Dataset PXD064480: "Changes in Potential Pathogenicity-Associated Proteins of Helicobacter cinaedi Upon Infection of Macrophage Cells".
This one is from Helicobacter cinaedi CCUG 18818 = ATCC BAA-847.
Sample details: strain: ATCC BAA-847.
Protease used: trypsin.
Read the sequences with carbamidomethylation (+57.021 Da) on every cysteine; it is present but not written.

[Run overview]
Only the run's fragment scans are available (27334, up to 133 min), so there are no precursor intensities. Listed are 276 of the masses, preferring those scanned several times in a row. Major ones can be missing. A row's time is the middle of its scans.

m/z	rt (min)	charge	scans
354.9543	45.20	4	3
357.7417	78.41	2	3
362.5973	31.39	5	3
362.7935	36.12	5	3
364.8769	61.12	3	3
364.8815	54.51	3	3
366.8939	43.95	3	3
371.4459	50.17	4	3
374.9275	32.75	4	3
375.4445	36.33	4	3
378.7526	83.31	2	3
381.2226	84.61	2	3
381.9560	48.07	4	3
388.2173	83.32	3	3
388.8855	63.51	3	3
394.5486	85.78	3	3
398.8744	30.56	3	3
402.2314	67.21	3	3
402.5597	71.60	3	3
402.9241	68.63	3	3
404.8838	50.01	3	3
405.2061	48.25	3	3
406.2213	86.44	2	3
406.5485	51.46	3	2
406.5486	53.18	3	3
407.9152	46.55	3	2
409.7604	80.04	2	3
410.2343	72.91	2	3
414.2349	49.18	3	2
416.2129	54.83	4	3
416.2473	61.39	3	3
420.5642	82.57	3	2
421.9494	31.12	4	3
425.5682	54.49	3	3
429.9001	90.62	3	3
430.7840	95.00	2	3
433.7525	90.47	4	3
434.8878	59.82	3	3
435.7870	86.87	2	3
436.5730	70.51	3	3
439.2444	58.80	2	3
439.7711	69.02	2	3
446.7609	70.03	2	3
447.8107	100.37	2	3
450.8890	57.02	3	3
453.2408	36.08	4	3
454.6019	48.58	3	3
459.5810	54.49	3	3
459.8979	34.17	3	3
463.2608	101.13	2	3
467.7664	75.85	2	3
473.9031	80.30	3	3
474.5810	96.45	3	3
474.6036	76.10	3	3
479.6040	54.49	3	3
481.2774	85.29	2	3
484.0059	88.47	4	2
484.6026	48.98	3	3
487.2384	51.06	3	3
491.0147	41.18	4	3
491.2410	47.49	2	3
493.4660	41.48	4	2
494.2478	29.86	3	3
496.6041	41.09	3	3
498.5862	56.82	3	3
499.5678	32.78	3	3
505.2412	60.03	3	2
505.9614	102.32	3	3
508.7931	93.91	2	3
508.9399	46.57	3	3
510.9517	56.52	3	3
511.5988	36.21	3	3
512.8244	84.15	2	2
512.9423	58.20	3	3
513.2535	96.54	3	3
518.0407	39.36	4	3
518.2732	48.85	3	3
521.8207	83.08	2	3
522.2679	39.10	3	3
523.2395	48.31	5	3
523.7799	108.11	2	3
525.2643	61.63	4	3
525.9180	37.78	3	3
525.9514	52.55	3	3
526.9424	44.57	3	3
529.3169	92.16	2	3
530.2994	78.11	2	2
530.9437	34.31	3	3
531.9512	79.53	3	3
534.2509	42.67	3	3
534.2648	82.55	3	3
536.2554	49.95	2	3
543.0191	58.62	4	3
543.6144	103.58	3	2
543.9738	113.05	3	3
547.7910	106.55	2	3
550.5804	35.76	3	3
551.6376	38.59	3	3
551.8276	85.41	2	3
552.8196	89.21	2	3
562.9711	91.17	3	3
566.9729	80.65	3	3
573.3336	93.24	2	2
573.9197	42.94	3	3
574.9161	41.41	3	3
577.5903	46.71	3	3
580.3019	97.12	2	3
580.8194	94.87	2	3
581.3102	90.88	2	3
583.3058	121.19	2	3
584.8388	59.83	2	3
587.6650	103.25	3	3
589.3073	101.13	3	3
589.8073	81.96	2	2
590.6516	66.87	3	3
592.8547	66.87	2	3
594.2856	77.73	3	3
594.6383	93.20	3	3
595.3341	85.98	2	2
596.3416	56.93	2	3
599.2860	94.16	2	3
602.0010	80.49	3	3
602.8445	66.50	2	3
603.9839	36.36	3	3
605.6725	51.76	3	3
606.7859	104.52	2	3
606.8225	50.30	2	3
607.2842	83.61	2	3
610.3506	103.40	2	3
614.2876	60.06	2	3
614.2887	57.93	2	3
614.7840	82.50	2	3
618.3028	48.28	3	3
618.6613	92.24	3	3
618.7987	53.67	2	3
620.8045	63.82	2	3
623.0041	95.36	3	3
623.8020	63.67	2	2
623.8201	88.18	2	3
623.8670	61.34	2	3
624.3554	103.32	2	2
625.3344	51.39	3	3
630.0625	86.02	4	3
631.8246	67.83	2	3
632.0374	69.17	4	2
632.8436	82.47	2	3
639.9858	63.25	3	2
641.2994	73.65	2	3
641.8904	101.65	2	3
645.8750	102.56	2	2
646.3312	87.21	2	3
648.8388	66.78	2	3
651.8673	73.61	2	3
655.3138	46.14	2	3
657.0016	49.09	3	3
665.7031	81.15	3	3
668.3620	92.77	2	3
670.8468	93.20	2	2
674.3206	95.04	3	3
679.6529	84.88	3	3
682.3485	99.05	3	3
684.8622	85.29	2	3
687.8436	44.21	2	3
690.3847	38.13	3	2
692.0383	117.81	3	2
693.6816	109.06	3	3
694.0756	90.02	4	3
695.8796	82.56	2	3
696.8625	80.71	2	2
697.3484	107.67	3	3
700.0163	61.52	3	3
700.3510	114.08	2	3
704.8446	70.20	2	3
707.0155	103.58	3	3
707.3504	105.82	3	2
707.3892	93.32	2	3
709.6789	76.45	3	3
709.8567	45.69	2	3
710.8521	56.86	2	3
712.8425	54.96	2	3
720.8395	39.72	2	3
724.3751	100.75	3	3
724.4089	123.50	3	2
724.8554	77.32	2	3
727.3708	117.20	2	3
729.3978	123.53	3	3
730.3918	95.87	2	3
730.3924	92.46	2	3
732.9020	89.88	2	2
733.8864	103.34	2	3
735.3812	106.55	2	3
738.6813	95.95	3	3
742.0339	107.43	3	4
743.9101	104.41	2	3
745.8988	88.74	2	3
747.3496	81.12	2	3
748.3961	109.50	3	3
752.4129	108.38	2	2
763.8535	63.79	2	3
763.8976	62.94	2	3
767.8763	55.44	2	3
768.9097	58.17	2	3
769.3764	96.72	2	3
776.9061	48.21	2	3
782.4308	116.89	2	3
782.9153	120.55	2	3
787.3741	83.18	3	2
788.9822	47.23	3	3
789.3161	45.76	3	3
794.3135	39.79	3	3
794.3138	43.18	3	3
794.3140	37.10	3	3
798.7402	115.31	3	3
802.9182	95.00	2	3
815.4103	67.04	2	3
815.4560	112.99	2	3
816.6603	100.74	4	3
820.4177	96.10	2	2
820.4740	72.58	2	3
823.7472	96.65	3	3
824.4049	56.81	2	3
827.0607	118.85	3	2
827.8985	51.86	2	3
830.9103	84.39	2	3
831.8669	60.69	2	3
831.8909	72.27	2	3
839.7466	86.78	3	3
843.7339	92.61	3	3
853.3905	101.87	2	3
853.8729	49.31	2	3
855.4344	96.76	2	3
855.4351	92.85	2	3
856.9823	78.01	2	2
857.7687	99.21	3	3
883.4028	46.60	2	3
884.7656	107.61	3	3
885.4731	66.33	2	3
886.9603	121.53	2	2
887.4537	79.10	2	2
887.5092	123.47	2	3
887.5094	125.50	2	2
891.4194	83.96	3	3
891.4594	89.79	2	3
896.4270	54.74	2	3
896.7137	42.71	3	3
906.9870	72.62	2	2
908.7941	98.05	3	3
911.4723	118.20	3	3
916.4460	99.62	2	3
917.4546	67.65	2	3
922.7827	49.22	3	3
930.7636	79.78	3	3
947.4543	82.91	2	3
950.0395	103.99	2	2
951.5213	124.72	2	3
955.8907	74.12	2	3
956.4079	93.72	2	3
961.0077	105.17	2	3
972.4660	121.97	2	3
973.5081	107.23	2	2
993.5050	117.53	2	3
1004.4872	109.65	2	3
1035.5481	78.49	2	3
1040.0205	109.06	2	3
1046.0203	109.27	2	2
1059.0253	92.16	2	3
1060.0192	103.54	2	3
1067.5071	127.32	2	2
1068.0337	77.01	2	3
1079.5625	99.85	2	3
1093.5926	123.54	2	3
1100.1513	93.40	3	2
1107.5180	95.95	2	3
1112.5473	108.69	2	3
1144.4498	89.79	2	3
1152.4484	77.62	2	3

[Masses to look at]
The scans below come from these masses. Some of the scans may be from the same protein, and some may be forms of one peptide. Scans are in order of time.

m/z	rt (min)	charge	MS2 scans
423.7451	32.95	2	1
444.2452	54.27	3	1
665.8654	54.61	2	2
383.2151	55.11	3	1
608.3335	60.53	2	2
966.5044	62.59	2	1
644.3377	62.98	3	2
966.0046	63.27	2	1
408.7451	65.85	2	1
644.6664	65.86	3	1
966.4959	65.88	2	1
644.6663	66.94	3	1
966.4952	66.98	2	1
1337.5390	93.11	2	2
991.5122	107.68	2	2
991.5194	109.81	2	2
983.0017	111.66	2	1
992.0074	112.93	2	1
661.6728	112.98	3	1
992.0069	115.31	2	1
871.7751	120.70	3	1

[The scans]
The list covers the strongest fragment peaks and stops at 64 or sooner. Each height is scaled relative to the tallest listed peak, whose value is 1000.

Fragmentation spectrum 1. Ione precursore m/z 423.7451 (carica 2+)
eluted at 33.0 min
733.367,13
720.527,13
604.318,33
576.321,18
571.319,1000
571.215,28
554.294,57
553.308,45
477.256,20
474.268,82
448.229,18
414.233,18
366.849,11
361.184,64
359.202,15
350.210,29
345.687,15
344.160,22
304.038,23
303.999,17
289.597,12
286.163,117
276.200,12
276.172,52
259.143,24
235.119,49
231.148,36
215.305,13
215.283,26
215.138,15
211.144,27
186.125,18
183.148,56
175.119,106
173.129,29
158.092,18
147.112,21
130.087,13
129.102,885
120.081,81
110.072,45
Top hit: FKPLGER 99%
Protein: Co-chaperonin GroES (groES, A0AAI8QI61)
Fragment annotation:
571.32: y5
286.16: y5²⁺
175.12: y1
474.27: y4
120.08: immonium F
361.18: y3
554.29: y5-NH3
183.15: PL-CO internal
276.17: b2
553.31: y5-H2O
350.21: y6²⁺
211.14: PL internal
259.14: b2-NH3
344.16: y3-NH3
158.09: y1-NH3

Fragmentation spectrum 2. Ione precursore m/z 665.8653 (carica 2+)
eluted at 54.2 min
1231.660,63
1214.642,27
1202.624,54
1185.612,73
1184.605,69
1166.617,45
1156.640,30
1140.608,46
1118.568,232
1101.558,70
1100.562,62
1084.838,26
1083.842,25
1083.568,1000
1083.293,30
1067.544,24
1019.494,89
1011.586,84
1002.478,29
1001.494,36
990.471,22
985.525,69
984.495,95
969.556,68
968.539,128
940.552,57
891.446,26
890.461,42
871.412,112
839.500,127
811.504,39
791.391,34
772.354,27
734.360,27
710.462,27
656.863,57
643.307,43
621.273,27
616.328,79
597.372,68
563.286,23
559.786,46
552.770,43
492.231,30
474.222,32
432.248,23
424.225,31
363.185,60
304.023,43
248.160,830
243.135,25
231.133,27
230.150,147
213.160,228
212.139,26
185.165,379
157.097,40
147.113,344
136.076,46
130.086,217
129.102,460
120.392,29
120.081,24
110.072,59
Top hit: VLVERLEEDTK 99%
Protein: Co-chaperonin GroES (groES, A0AAI8QI61)
Fragment annotation:
1083.57: b9
248.16: y2
129.10: y1-H2O
185.17: a2
147.11: y1
1118.57: y9
213.16: b2
130.09: y1-NH3
230.15: y2-H2O
968.54: b8
839.50: b7
1019.49: y8
616.33: y10²⁺
1185.61: b10 13C
1101.56: y9-NH3
1184.61: b10
597.37: b5
1231.66: y10
1100.56: y9-H2O
363.19: y3
940.55: a8
656.86: precursor-H2O²⁺
559.79: y9²⁺
1166.62: b10-H2O
890.46: y7
811.50: a7
1001.49: y8-H2O
474.22: y4-H2O
492.23: y4
1002.48: y8-NH3
1214.64: y10-NH3
231.13: y2-NH3
710.46: b6
621.27: y5
734.36: y6
243.14: LE internal

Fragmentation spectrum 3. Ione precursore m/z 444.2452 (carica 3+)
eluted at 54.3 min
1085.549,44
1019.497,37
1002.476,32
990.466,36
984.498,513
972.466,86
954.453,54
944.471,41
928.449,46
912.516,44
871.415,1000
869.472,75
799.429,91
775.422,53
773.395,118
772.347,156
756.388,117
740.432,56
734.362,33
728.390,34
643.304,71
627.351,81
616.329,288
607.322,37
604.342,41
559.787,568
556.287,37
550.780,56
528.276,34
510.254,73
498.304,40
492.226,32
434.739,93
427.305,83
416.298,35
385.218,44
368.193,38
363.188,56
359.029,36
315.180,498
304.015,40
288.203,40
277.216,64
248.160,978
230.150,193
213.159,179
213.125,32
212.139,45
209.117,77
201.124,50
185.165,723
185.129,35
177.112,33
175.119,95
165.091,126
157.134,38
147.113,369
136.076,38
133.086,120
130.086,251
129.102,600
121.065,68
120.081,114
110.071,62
Same neutral mass as scan 2, in a different charge state and at about the same time. Shared peaks include scan 2's y1, y2, y3, y4, y6, y8, y9²⁺ and y10²⁺.
Top hit: VLVERLEEDTK 99%
Protein: Co-chaperonin GroES (groES, A0AAI8QI61)
Fragment annotation:
248.16: y2
185.17: a2
129.10: y1-H2O
559.79: y9²⁺
147.11: y1
616.33: y10²⁺
130.09: y1-NH3
230.15: y2-H2O
213.16: b2
510.25: y8²⁺
550.78: y9-H2O²⁺
363.19: y3
385.22: VER internal
498.30: LVER internal
1019.50: y8
607.32: y10-H2O²⁺
528.28: ERLE internal
734.36: y6
1002.48: y8-NH3
492.23: y4

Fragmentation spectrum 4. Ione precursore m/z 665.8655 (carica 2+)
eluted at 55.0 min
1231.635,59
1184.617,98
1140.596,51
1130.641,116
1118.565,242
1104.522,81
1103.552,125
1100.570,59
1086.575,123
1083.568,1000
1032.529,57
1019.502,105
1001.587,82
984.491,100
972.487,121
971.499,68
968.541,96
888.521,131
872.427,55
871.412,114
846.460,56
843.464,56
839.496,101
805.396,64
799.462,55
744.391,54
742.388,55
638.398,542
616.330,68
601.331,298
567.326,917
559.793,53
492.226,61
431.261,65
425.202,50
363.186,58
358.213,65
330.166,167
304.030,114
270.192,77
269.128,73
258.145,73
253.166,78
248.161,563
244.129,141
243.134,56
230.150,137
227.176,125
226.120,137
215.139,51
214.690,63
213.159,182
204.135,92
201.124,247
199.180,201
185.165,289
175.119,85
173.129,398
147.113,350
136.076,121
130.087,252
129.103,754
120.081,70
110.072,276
The same precursor as scan 2. Shared peaks include that scan's y1, y2, y3, y4, y8, y9, y9²⁺ and y10²⁺.
Top hit: VLVERLEEDTK 99%
Protein: Co-chaperonin GroES (groES, A0AAI8QI61)
Fragment annotation:
1083.57: b9
129.10: y1-H2O
248.16: y2
147.11: y1
185.17: a2
130.09: y1-NH3
1118.57: y9
213.16: b2
230.15: y2-H2O
1019.50: y8
839.50: b7
1184.62: b10
968.54: b8
616.33: y10²⁺
492.23: y4
1100.57: y9-H2O
363.19: y3
559.79: y9²⁺

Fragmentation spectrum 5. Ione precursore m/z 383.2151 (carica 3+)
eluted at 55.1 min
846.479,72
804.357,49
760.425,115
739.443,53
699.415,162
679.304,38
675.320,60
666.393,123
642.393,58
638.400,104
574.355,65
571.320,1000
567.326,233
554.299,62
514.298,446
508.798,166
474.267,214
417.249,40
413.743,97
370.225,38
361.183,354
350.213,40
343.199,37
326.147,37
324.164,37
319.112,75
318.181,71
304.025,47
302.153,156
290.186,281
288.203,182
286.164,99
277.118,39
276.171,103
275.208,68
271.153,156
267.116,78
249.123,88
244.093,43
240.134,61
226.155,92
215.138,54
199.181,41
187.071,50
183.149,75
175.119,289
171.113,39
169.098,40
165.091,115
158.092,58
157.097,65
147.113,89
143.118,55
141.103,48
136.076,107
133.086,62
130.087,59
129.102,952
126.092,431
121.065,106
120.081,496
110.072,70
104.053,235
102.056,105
Relative to scan 1, the neutral mass is about 301.15 Da heavier. Recurring here: scan 1's y1, y3, y4, y5, y5²⁺ and y6²⁺.
Top hit: MK[Acetyl]FKPLGER 90%; or [Acetyl]-MKFKPLGER 10%
Same sequence; the site is what is uncertain.
Protein: Co-chaperonin GroES (groES, A0AAI8QI61)
Fragment annotation, assuming the first:
571.32: y5
120.08: immonium F
126.09: immonium K(ac)-NH3
361.18: y3
175.12: y1
104.05: immonium M
474.27: y4
508.80: y8²⁺
699.42: y6
302.15: b2
102.06: immonium E
286.16: y5²⁺
846.48: y7
554.30: y5-NH3
158.09: y1-NH3
143.12: immonium K(ac)
350.21: y6²⁺

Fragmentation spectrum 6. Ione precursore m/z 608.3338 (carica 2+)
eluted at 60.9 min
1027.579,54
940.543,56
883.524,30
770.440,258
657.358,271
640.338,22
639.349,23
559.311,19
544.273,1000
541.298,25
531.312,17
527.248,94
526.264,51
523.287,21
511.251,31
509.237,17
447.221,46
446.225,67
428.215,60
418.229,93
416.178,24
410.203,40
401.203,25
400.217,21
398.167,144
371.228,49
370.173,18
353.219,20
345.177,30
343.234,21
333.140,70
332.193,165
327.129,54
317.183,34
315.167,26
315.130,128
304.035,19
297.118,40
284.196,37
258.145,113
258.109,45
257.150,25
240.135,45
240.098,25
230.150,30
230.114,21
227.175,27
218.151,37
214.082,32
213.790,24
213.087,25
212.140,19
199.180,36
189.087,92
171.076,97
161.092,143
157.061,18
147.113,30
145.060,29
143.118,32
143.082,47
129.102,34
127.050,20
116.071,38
Top hit: TSSGIIIPDNAK 99%
Protein: Co-chaperonin GroES (groES, A0AAI8QI61)
Fragment annotation:
544.27: y5
657.36: y6
770.44: y7
332.19: y3
398.17: PDNA internal
161.09: a2
315.13: b4-H2O
258.15: SGI internal
171.08: b2-H2O
527.25: y5-NH3
418.23: a5
189.09: b2
333.14: b4
446.23: b5
428.22: b5-H2O
940.54: y9
327.13: PDN internal
1027.58: y10
526.26: y5-H2O
371.23: SGII internal
447.22: y4
240.14: SGI-H2O internal
258.11: b3-H2O
218.15: y2
284.20: GII internal
199.18: II-CO internal
129.10: y1-H2O
345.18: SSGI internal
147.11: y1
883.52: y8
145.06: SG internal
227.18: II internal
315.17: y3-NH3
541.30: b6-H2O
213.09: PD internal
639.35: y6-H2O
127.05: SG-H2O internal
559.31: b6
531.31: a6

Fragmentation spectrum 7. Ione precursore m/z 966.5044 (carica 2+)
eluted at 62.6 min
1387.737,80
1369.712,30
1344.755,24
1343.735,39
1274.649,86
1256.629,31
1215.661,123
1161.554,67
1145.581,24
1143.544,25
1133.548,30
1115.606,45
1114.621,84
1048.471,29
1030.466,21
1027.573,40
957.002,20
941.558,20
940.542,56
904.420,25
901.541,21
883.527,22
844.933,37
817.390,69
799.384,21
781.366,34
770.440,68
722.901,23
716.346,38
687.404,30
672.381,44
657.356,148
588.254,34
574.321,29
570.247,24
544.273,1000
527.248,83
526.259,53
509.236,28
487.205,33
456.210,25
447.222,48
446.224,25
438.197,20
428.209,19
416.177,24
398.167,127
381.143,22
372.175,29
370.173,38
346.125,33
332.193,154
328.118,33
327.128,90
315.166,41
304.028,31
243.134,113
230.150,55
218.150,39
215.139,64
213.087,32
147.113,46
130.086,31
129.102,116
Top hit: LEEDTKTSSGIIIPDNAK picked at isotope +1 99%
Protein: Co-chaperonin GroES (groES, A0AAI8QI61)
Fragment annotation:
544.27: y5
332.19: y3
657.36: y6
398.17: PDNA internal
1215.66: y12
129.10: y1-H2O
243.13: b2
327.13: PDN internal
1274.65: b12
1114.62: y11
527.25: y5-NH3
1387.74: b13
817.39: b7
770.44: y7
1161.55: b11
215.14: a2
940.54: y9
230.15: TK internal
526.26: y5-H2O
447.22: y4
147.11: y1
672.38: y13²⁺
315.17: y3-NH3
1027.57: y10
1343.74: y13
218.15: y2
716.35: b6
844.93: y16²⁺
588.25: b5
487.21: b4
346.13: EDT internal
213.09: PD internal
1256.63: b12-H2O
130.09: y1-NH3
1369.71: b13-H2O
372.18: b3
1048.47: b10
446.22: DTKT internal
904.42: b8
1143.54: b11-H2O
570.25: b5-H2O
722.90: y14²⁺
883.53: y8
799.38: b7-H2O
1030.47: b10-H2O
957.00: precursor-H2O²⁺

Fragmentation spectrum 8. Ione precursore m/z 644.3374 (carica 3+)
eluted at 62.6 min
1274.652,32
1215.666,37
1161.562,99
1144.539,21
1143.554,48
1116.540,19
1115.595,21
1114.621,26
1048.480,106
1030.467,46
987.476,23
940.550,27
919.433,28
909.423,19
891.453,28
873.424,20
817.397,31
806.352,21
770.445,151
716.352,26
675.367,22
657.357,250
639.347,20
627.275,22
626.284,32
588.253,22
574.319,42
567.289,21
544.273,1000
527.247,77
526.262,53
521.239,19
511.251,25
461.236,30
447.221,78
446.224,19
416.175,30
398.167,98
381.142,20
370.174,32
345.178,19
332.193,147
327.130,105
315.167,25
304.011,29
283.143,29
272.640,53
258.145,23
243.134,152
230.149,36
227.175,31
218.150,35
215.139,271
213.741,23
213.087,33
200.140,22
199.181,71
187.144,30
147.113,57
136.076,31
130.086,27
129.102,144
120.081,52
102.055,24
Compared with scan 6, this peptide measures about 715.34 Da heavier. Shared peaks include scan 6's y1, y2, y3, y4, y5, y6, y7 and y9. Moved by the same mass: scan 6's b4 to 1048.48 (b10 here), b5 to 1161.56 (b11 here), b6 to 1274.65 (b12 here).
Top hit: LEEDTKTSSGIIIPDNAK 99%
Protein: Co-chaperonin GroES (groES, A0AAI8QI61)
Fragment annotation:
544.27: y5
215.14: a2
657.36: y6
243.13: b2
770.45: y7
332.19: y3
129.10: y1-H2O
1048.48: b10
327.13: PDN internal
1161.56: b11
398.17: PDNA internal
447.22: y4
527.25: y5-NH3
199.18: II-CO internal
147.11: y1
526.26: y5-H2O
272.64: y5²⁺
1143.55: b11-H2O
1030.47: b10-H2O
1215.67: y12
230.15: TK internal
218.15: y2
213.09: PD internal
1274.65: b12
817.40: b7
227.18: II internal
940.55: y9
130.09: y1-NH3
1114.62: y11
716.35: b6
315.17: y3-NH3
102.06: immonium E
258.15: SGI internal
588.25: b5
200.14: y2-H2O
1144.54: b11-NH3
639.35: y6-H2O
345.18: DTK internal
446.22: DTKT internal

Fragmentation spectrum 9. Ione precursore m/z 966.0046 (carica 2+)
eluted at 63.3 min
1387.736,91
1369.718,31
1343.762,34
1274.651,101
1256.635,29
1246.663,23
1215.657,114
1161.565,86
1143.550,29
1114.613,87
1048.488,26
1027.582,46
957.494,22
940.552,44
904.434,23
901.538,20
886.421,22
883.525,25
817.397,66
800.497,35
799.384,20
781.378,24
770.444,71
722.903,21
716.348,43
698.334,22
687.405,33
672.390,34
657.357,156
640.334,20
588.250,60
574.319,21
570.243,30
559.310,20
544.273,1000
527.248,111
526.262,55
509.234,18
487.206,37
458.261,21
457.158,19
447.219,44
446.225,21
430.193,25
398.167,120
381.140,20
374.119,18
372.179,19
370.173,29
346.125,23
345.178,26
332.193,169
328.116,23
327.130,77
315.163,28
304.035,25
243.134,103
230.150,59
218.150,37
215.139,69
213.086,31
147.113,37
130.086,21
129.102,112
Same neutral mass as scan 8, at another charge. Shared peaks include that scan's y3, y4, y5, y6, y7, y9, y11 and y12.
Top hit: LEEDTKTSSGIIIPDNAK 99%
Protein: Co-chaperonin GroES (groES, A0AAI8QI61)
Fragment annotation:
544.27: y5
332.19: y3
657.36: y6
398.17: PDNA internal
1215.66: y12
129.10: y1-H2O
527.25: y5-NH3
243.13: b2
1274.65: b12
1387.74: b13
1114.61: y11
1161.57: b11
327.13: PDN internal
770.44: y7
215.14: a2
817.40: b7
588.25: b5
230.15: TK internal
526.26: y5-H2O
1027.58: y10
940.55: y9
447.22: y4
716.35: b6
147.11: y1
218.15: y2
487.21: b4
672.39: y13²⁺
1343.76: y13
213.09: PD internal
1369.72: b13-H2O
570.24: b5-H2O
1256.64: b12-H2O
1143.55: b11-H2O
315.16: y3-NH3
345.18: DTK internal
1048.49: b10
430.19: y4-NH3
883.53: y8
328.12: EDT-H2O internal
1246.66: a12
346.13: EDT internal
904.43: b8
698.33: b6-H2O
886.42: b8-H2O
957.49: precursor-NH3²⁺
446.23: DTKT internal
130.09: y1-NH3
722.90: y14²⁺
799.38: b7-H2O
640.33: y6-NH3
372.18: b3
374.12: EED internal

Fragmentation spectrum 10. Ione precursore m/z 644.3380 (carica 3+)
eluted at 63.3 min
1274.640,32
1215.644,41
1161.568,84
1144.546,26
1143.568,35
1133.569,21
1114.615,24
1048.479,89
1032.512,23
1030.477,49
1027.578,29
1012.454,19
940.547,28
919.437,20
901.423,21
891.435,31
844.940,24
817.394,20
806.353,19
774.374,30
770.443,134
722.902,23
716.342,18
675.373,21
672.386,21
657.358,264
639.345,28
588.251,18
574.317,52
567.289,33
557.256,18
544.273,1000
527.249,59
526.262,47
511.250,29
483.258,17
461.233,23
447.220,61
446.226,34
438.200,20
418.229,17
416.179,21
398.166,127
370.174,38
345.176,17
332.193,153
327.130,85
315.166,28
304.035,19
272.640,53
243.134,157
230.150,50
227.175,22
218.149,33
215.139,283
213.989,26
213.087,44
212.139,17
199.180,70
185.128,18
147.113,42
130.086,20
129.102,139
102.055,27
Same precursor as scan 8. Recurring here: that scan's y3, y4, y5, y5²⁺, y6, y7, y9 and y11.
Top hit: LEEDTKTSSGIIIPDNAK 99%
Protein: Co-chaperonin GroES (groES, A0AAI8QI61)
Fragment annotation:
544.27: y5
215.14: a2
657.36: y6
243.13: b2
332.19: y3
129.10: y1-H2O
770.44: y7
398.17: PDNA internal
1048.48: b10
327.13: PDN internal
1161.57: b11
199.18: II-CO internal
447.22: y4
527.25: y5-NH3
272.64: y5²⁺
230.15: TK internal
1030.48: b10-H2O
526.26: y5-H2O
213.09: PD internal
147.11: y1
446.23: DTKT internal
218.15: y2
1274.64: b12
1027.58: y10
315.17: y3-NH3
940.55: y9
639.35: y6-H2O
102.06: immonium E
1144.55: b11-NH3
1114.62: y11
844.94: y16²⁺
722.90: y14²⁺
227.18: II internal
672.39: y13²⁺
1133.57: a11
130.09: y1-NH3
817.39: b7
588.25: b5
716.34: b6
418.23: TKTS internal
212.14: TK-H2O internal
345.18: DTK internal

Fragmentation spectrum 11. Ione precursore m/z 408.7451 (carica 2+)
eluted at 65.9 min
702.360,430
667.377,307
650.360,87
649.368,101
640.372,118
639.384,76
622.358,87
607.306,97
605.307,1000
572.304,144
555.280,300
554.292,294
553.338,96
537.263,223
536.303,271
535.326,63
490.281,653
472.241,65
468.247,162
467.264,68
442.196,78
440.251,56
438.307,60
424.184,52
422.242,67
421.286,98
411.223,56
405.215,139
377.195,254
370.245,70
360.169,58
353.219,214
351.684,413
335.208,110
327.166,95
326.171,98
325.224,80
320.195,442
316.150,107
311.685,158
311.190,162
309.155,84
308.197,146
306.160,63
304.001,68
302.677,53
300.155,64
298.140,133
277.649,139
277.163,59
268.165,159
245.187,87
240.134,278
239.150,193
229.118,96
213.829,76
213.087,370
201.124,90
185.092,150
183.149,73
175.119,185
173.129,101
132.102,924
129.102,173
Top hit: QKIDSLL 85%
Protein: Thioredoxin (trxA_2, A0AAI8QGS0)
Fragment annotation:
132.10: y1
667.38: b6-H2O
555.28: b5-NH3
554.29: b5-H2O
240.13: b2-NH3
353.22: b3-NH3
239.15: b2-H2O
468.25: b4-NH3
572.30: b5
277.65: b5-H2O²⁺
298.14: IDS-H2O internal
316.15: IDS internal
245.19: y2
370.25: b3
467.26: b4-H2O
Likely interfering peptide: LPDIAMR (2+), giving y1 175.12, y2 306.16, b3 326.17, y3 377.20, y4 490.28, y5 605.31, y6 702.36

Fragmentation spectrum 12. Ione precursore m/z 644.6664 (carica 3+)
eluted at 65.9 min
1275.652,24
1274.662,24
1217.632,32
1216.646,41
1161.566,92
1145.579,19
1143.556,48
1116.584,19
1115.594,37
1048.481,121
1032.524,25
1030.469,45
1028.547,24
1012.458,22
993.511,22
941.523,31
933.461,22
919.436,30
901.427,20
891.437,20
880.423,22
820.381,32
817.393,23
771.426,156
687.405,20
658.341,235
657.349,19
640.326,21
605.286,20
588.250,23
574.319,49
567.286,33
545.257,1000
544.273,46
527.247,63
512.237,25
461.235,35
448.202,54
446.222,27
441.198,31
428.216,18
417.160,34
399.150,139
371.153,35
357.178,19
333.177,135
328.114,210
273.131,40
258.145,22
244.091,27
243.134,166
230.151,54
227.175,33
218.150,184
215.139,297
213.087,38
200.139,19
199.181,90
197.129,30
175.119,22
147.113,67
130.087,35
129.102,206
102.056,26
Against scan 9, this peptide measures about 0.98 Da heavier. Shared peaks include that scan's b2, b5, b7, b10, b11, y1 and y2. Shifted by that mass: scan 9's y3 to 333.18, y4 to 448.20, y5 to 545.26, y6 to 658.34, y7 to 771.43.
Top hit: LEEDTKTSSGIIIPDN[Deamidated]AK 99%
Protein: Co-chaperonin GroES (groES, A0AAI8QI61)
Fragment annotation:
545.26: y5
215.14: a2
658.34: y6
328.11: PDN[Deamidated] internal
129.10: y1-H2O
218.15: y2
243.13: b2
771.43: y7
399.15: PDN[Deamidated]A internal
333.18: y3
1048.48: b10
1161.57: b11
199.18: II-CO internal
147.11: y1
527.25: y5-H2O
230.15: TK internal
448.20: y4
1143.56: b11-H2O
1030.47: b10-H2O
1216.65: y12
273.13: y5²⁺
213.09: PD internal
1115.59: y11
130.09: y1-NH3
227.18: II internal
941.52: y9
441.20: IPDN[Deamidated] internal
446.22: DTKT internal
102.06: immonium E
817.39: b7
588.25: b5
258.15: SGI internal
640.33: y6-H2O
200.14: y2-H2O

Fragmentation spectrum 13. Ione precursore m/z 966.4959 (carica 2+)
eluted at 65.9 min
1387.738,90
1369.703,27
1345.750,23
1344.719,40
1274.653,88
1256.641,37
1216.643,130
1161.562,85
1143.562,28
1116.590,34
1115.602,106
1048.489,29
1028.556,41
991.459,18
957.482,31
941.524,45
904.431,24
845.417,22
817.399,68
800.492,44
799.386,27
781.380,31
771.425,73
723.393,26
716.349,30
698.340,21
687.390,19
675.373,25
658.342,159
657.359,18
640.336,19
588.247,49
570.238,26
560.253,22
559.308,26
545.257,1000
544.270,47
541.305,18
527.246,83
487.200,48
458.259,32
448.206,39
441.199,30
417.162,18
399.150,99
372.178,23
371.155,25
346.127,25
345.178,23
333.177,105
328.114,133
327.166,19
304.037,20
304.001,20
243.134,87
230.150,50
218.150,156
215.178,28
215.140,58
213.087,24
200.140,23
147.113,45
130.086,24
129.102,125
The same neutral mass as scan 12, at another charge and at about the same time. The peaks in common include scan 12's y3, y4, y5, y6, y7, y9, y11 and y12.
Top hit: LEEDTKTSSGIIIPDN[Deamidated]AK 99%
Protein: Co-chaperonin GroES (groES, A0AAI8QI61)
Fragment annotation:
545.26: y5
658.34: y6
218.15: y2
328.11: PDN[Deamidated] internal
1216.64: y12
129.10: y1-H2O
1115.60: y11
333.18: y3
399.15: PDN[Deamidated]A internal
1387.74: b13
1274.65: b12
243.13: b2
1161.56: b11
527.25: y5-H2O
771.43: y7
817.40: b7
215.14: a2
230.15: TK internal
588.25: b5
487.20: b4
941.52: y9
147.11: y1
1028.56: y10
1344.72: y13
448.21: y4
1256.64: b12-H2O
957.48: precursor-H2O²⁺
716.35: b6
441.20: IPDN[Deamidated] internal
1048.49: b10
1143.56: b11-H2O
799.39: b7-H2O
1369.70: b13-H2O
570.24: b5-H2O
723.39: y14²⁺
346.13: EDT internal
130.09: y1-NH3
904.43: b8
213.09: PD internal
372.18: b3
200.14: y2-H2O
345.18: DTK internal
845.42: y16²⁺
560.25: a5
698.34: b6-H2O
640.34: y6-H2O
327.17: DTK-H2O internal
991.46: b9

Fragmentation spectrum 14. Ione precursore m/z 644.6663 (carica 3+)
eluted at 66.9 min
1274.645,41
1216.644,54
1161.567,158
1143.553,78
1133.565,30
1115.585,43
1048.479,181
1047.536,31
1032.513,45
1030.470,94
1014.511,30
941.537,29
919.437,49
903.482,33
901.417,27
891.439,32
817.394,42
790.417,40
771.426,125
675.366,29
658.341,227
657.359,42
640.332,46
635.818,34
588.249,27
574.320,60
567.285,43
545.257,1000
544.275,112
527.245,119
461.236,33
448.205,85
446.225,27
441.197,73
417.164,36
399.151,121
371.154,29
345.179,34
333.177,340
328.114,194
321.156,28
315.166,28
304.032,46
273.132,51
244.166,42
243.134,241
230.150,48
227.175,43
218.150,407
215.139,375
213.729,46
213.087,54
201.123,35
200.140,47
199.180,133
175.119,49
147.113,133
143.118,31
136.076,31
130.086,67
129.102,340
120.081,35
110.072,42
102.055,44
The same neutral mass as scan 13, at another charge. Shared peaks include that scan's y3, y4, y5, y6, y7, y9, y11 and y12.
Top hit: LEEDTKTSSGIIIPDN[Deamidated]AK 99%
Protein: Co-chaperonin GroES (groES, A0AAI8QI61)
Fragment annotation:
545.26: y5
218.15: y2
215.14: a2
129.10: y1-H2O
333.18: y3
243.13: b2
658.34: y6
328.11: PDN[Deamidated] internal
1048.48: b10
1161.57: b11
147.11: y1
199.18: II-CO internal
771.43: y7
399.15: PDN[Deamidated]A internal
527.25: y5-H2O
1030.47: b10-H2O
448.21: y4
1143.55: b11-H2O
441.20: IPDN[Deamidated] internal
130.09: y1-NH3
213.09: PD internal
1216.64: y12
273.13: y5²⁺
230.15: TK internal
200.14: y2-H2O
640.33: y6-H2O
102.06: immonium E
227.18: II internal
1115.59: y11
817.39: b7
1274.65: b12
201.12: y2-NH3
345.18: DTK internal
1133.57: a11
941.54: y9
315.17: y3-H2O
446.23: DTKT internal
588.25: b5

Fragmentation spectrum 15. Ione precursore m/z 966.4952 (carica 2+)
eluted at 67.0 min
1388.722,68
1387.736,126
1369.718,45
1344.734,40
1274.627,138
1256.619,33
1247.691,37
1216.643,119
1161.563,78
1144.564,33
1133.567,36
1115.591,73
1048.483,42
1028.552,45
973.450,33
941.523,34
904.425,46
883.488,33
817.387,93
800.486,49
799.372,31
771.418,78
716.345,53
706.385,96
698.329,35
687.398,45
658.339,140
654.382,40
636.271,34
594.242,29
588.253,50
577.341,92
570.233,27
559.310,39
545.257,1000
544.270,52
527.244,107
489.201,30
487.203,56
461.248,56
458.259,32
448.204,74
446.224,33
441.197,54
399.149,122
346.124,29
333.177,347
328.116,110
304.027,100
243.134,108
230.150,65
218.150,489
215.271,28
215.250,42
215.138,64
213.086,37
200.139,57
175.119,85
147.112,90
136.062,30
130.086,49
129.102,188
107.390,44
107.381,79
The same neutral mass as scan 14, at another charge and at about the same time. Recurring here: scan 14's y3, y4, y5, y6, y7, y9, y11 and y12.
Top hit: LEEDTKTSSGIIIPDN[Deamidated]AK 99%
Protein: Co-chaperonin GroES (groES, A0AAI8QI61)
Fragment annotation:
545.26: y5
218.15: y2
333.18: y3
129.10: y1-H2O
658.34: y6
1387.74: b13
399.15: PDN[Deamidated]A internal
1216.64: y12
328.12: PDN[Deamidated] internal
243.13: b2
527.24: y5-H2O
817.39: b7
147.11: y1
771.42: y7
1161.56: b11
448.20: y4
1115.59: y11
230.15: TK internal
215.14: a2
200.14: y2-H2O
487.20: b4
441.20: IPDN[Deamidated] internal
716.35: b6
588.25: b5
130.09: y1-NH3
904.43: b8
1369.72: b13-H2O
1028.55: y10
1048.48: b10
1344.73: y13
213.09: PD internal
1133.57: a11
698.33: b6-H2O
941.52: y9
973.45: b9-H2O
446.22: DTKT internal
799.37: b7-H2O
346.12: EDT internal
570.23: b5-H2O

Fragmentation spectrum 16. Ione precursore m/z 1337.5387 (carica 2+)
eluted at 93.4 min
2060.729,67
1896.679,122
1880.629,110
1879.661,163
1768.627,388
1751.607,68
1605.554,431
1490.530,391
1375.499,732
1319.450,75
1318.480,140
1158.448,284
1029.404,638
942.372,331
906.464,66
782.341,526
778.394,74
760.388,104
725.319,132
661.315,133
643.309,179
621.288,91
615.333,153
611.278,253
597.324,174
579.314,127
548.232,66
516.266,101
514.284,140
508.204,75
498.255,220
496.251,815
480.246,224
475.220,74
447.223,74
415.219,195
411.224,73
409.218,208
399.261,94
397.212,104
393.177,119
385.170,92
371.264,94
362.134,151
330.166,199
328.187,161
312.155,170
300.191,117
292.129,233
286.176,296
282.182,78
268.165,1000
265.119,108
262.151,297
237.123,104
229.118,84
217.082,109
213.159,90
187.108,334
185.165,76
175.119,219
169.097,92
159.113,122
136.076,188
Top hit: unassigned

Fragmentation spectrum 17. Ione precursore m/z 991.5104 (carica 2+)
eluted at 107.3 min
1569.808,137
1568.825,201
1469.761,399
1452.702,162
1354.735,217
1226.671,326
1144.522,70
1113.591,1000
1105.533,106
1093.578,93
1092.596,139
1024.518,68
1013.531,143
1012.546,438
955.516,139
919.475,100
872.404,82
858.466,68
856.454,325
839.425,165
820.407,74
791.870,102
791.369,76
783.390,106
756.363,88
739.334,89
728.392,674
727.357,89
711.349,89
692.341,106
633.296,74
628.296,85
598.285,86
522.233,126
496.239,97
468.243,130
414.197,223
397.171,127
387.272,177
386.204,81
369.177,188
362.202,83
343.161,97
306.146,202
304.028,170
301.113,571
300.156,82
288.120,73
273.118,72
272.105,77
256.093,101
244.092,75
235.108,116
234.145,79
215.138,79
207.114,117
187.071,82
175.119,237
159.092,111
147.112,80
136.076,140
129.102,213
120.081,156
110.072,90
Top hit: NGEIVDQITGVQPEDVIR 99%
Protein: Thioredoxin (trxA_2, A0AAI8QGS0)
Fragment annotation:
1113.59: y10
728.39: y6
301.11: b3
1012.55: y9
1469.76: y13
1226.67: y11
856.45: y7
175.12: y1
414.20: b4
1354.74: y12
1568.83: y14
387.27: y3
839.43: y7-NH3
955.52: y8
397.17: b4-NH3
343.16: VDQ internal
496.24: b5-NH3
739.33: b7-NH3
756.36: b7
628.30: b6
187.07: GE internal
300.16: GEI internal
386.20: a4
215.14: IT internal
244.09: DQ internal
273.12: a3

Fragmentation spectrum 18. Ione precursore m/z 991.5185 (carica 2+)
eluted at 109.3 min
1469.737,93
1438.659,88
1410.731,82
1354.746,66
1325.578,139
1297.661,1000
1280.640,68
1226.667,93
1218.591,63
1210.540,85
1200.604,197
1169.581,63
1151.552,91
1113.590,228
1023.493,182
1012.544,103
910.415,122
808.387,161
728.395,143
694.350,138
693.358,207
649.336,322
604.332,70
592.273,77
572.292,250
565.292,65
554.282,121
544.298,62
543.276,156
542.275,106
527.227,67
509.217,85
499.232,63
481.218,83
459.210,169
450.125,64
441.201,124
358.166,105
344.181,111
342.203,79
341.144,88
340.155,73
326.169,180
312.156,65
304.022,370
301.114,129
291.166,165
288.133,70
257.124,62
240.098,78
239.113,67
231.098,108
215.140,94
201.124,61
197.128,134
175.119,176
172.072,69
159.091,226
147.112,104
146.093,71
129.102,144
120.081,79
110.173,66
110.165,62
Same precursor as scan 17, but 2 min later. Shared peaks include scan 17's b3, y1, y6, y9, y10, y11 and y12.
Top hit: NGEIVDQITGVQPEDVIR 90%
Protein: Thioredoxin (trxA_2, A0AAI8QGS0)
Fragment annotation:
1113.59: y10
175.12: y1
728.40: y6
301.11: b3
1012.54: y9
1226.67: y11
172.07: b2
1354.75: y12
Likely interfering peptide: ITELDLPPQELESEIQK (2+), giving y1 147.11, b2 215.14, b3 344.18, b5 572.29, y5 604.33, y10 1200.60, y11 1297.66

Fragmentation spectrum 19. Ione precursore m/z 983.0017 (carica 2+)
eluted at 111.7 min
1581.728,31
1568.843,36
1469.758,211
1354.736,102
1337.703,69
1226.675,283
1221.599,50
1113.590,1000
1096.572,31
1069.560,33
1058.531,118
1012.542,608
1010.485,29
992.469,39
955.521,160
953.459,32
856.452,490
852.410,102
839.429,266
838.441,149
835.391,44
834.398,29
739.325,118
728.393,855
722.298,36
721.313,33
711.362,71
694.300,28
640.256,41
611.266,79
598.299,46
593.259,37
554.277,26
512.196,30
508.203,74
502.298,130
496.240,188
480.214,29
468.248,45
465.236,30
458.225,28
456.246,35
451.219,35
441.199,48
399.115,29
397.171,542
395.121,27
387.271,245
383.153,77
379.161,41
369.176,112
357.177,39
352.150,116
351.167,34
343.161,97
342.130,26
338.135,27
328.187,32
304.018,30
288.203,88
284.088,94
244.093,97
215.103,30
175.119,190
Against scan 17, this peptide measures about 17.02 Da lighter. Shared peaks include that scan's y6, y7, y8, y9, y10, y11, y12 and y13. Shifted by that mass: that scan's b3 to 284.09, b4 to 397.17, b6 to 611.27.
Top hit: N[Ammonia-loss]GEIVDQITGVQPEDVIR 70%
Protein: Thioredoxin (trxA_2, A0AAI8QGS0), if the peptide is right
Fragment annotation:
1113.59: y10
728.39: y6
1012.54: y9
397.17: b4
856.45: y7
1226.68: y11
839.43: y7-NH3
387.27: y3
1469.76: y13
175.12: y1
496.24: b5
955.52: y8
838.44: y7-H2O
502.30: y4
739.33: b7
369.18: a4
852.41: b8
1354.74: y12
343.16: VDQ internal
244.09: DQ internal
284.09: b3
288.20: y2
611.27: b6
711.36: y6-NH3
1337.70: y12-NH3
441.20: PEDV internal
468.25: a5
835.39: b8-NH3
379.16: b4-H2O
992.47: b10-H2O
357.18: DQI internal
593.26: b6-H2O
722.30: b7-NH3
456.25: IVDQ internal
721.31: b7-H2O
328.19: IVD internal
953.46: b9
1096.57: y10-NH3
215.10: VD internal
1010.49: b10
834.40: b8-H2O
458.23: DQIT internal
342.13: PED internal

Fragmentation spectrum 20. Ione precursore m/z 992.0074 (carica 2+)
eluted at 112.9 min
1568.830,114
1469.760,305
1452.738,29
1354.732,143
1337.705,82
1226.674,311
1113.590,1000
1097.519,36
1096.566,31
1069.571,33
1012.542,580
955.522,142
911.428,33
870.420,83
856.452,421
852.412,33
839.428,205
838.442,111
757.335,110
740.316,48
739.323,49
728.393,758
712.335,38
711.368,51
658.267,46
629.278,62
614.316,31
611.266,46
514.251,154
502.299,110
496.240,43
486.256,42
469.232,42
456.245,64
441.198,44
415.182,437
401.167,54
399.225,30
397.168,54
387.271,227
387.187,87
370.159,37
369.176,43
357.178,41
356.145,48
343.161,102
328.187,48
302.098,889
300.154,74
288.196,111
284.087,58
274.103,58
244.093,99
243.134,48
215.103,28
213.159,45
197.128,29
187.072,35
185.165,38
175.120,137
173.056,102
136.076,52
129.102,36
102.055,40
Against scan 18, this peptide measures about 0.98 Da heavier. The peaks in common include that scan's y1, y6, y9, y10, y11 and y12. Moved by the same mass: scan 18's b2 to 173.06, b3 to 302.10.
Top hit: N[Deamidated]GEIVDQITGVQPEDVIR 99%
Protein: Thioredoxin (trxA_2, A0AAI8QGS0)
Fragment annotation:
1113.59: y10
302.10: b3
728.39: y6
1012.54: y9
415.18: b4
856.45: y7
1226.67: y11
1469.76: y13
387.27: y3
839.43: y7-NH3
514.25: b5
1354.73: y12
955.52: y8
175.12: y1
1568.83: y14
838.44: y7-H2O
757.34: b7
502.30: y4
173.06: b2
343.16: VDQ internal
244.09: DQ internal
387.19: a4
870.42: b8
1337.71: y12-NH3
300.15: GEI internal
456.25: IVDQ internal
629.28: b6
284.09: b3-H2O
274.10: a3
397.17: b4-H2O
711.37: y6-NH3
739.32: b7-H2O
243.13: EI internal
740.32: b7-NH3
328.19: IVD internal
611.27: b6-H2O
213.16: IV internal
441.20: PEDV internal
496.24: b5-H2O
486.26: a5
357.18: DQI internal
102.06: immonium E
185.17: IV-CO internal
187.07: GE internal
852.41: b8-H2O
1096.57: y10-NH3
614.32: y5-NH3
399.23: GEIV internal
1452.74: y13-NH3
215.10: VD internal

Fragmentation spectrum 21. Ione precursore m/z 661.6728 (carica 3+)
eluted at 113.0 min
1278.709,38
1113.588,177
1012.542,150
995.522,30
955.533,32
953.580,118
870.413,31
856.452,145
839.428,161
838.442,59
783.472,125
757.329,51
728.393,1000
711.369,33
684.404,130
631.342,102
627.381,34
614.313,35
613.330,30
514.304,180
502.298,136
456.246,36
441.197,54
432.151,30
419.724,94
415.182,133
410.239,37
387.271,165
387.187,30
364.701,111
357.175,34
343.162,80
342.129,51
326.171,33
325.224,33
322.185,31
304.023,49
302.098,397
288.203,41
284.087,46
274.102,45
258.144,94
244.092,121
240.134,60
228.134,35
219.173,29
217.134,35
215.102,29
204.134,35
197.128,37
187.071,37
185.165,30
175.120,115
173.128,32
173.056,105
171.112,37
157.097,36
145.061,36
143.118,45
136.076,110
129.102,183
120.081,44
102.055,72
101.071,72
Same neutral mass as scan 20, at another charge and at about the same time. Recurring here: scan 20's b8, y1, y3, y4, y6, y7, y9 and y10.
Top hit: N[Deamidated]GEIVDQITGVQPEDVIR 98%
Protein: Thioredoxin (trxA_2, A0AAI8QGS0)
Fragment annotation:
728.39: y6
302.10: b3
129.10: GV-CO internal
1113.59: y10
387.27: y3
839.43: y7-NH3
1012.54: y9
856.45: y7
502.30: y4
415.18: b4
244.09: DQ internal
175.12: y1
364.70: y6²⁺
173.06: b2
631.34: y5
258.14: TGV internal
419.72: y7-H2O²⁺
343.16: VDQ internal
102.06: immonium E
101.07: immonium Q
240.13: TGV-H2O internal
838.44: y7-H2O
441.20: PEDV internal
757.33: b7
342.13: PED internal
284.09: b3-H2O
274.10: a3
288.20: y2
187.07: GE internal
145.06: a2
456.25: IVDQ internal
157.10: GV internal
614.31: y5-NH3
228.13: VQ internal
357.18: DQI internal
711.37: y6-NH3
870.41: b8
995.52: y9-NH3
387.19: a4
613.33: y5-H2O
215.10: VD internal

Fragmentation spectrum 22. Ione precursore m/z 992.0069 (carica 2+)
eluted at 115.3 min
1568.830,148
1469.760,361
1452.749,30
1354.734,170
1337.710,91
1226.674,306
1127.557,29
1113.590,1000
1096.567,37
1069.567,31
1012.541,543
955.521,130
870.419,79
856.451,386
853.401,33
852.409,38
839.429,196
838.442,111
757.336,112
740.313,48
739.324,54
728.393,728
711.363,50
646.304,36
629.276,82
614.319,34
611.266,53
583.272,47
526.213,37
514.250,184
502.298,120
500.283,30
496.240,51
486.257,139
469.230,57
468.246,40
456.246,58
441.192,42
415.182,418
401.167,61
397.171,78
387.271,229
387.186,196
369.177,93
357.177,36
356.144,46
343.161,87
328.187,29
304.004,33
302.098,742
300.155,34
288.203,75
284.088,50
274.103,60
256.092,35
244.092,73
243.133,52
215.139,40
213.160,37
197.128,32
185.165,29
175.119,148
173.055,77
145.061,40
The same precursor as scan 20, but 2 min later. The peaks in common include that scan's y7, y8, y9, y10, y11, y12, y13 and y14.
Top hit: N[Deamidated]GEIVDQITGVQPEDVIR 99%
Protein: Thioredoxin (trxA_2, A0AAI8QGS0)
Fragment annotation:
1113.59: y10
302.10: b3
728.39: y6
1012.54: y9
415.18: b4
856.45: y7
1469.76: y13
1226.67: y11
387.27: y3
839.43: y7-NH3
387.19: a4
514.25: b5
1354.73: y12
175.12: y1
1568.83: y14
486.26: a5
955.52: y8
502.30: y4
757.34: b7
838.44: y7-H2O
1337.71: y12-NH3
343.16: VDQ internal
629.28: b6
870.42: b8
397.17: b4-H2O
173.06: b2
288.20: y2
244.09: DQ internal
274.10: a3
456.25: IVDQ internal
739.32: b7-H2O
611.27: b6-H2O
243.13: EI internal
496.24: b5-H2O
284.09: b3-H2O
711.36: y6-NH3
740.31: b7-NH3
215.14: IT internal
145.06: a2
852.41: b8-H2O
213.16: IV internal
1096.57: y10-NH3
357.18: DQI internal
300.16: GEI internal
614.32: y5-NH3
853.40: b8-NH3
197.13: IT-H2O internal
328.19: IVD internal
1127.56: b11
185.17: IV-CO internal

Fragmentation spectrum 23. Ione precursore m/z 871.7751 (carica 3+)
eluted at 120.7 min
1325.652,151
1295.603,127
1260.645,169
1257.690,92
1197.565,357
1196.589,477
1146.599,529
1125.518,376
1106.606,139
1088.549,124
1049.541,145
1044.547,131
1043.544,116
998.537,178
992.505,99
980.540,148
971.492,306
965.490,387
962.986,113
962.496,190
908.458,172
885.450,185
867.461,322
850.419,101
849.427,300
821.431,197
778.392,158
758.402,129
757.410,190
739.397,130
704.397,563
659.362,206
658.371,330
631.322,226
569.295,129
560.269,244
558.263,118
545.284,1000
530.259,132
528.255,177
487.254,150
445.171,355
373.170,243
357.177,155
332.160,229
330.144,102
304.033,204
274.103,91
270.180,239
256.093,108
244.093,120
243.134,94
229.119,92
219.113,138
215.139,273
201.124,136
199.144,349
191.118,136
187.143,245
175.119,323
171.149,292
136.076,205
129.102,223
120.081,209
Top hit: unidentified

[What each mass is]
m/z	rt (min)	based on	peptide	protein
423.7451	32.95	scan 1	FKPLGER	groES
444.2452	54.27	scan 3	VLVERLEEDTK	groES
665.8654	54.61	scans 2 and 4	VLVERLEEDTK	groES
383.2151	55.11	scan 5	MK[Acetyl]FKPLGER (site uncertain)	groES
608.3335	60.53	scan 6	TSSGIIIPDNAK	groES
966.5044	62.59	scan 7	LEEDTKTSSGIIIPDNAK picked at isotope +1	groES
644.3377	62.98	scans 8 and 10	LEEDTKTSSGIIIPDNAK	groES
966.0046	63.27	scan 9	LEEDTKTSSGIIIPDNAK	groES
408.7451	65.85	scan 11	QKIDSLL	Thioredoxin (A0AAI8QGS0)
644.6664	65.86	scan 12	LEEDTKTSSGIIIPDN[Deamidated]AK	groES
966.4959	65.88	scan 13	LEEDTKTSSGIIIPDN[Deamidated]AK	groES
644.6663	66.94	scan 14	LEEDTKTSSGIIIPDN[Deamidated]AK	groES
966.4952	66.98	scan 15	LEEDTKTSSGIIIPDN[Deamidated]AK	groES
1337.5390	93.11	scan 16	unknown	-
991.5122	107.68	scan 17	NGEIVDQITGVQPEDVIR	Thioredoxin (A0AAI8QGS0)
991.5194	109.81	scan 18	NGEIVDQITGVQPEDVIR	Thioredoxin (A0AAI8QGS0)
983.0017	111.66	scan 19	N[Ammonia-loss]GEIVDQITGVQPEDVIR (uncertain)	Thioredoxin (A0AAI8QGS0), if the peptide is right
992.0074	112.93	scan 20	N[Deamidated]GEIVDQITGVQPEDVIR	Thioredoxin (A0AAI8QGS0)
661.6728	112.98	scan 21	N[Deamidated]GEIVDQITGVQPEDVIR	Thioredoxin (A0AAI8QGS0)
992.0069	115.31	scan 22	N[Deamidated]GEIVDQITGVQPEDVIR	Thioredoxin (A0AAI8QGS0)
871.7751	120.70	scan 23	unknown	-

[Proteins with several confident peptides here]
- Scans 1, 2, 3, 4, 5, 6, 7, 8, 9, 10, 12, 13, 14 and 15: 5 peptides of Co-chaperonin GroES (groES, A0AAI8QI61). These scans cover residues 1-32 of its 90 residues.
- Scans 11, 17, 18, 20, 21 and 22: 2 peptides of Thioredoxin (trxA_2, A0AAI8QGS0). These scans cover residues 81-105 of its 105 residues. Scan 19 may belong here too.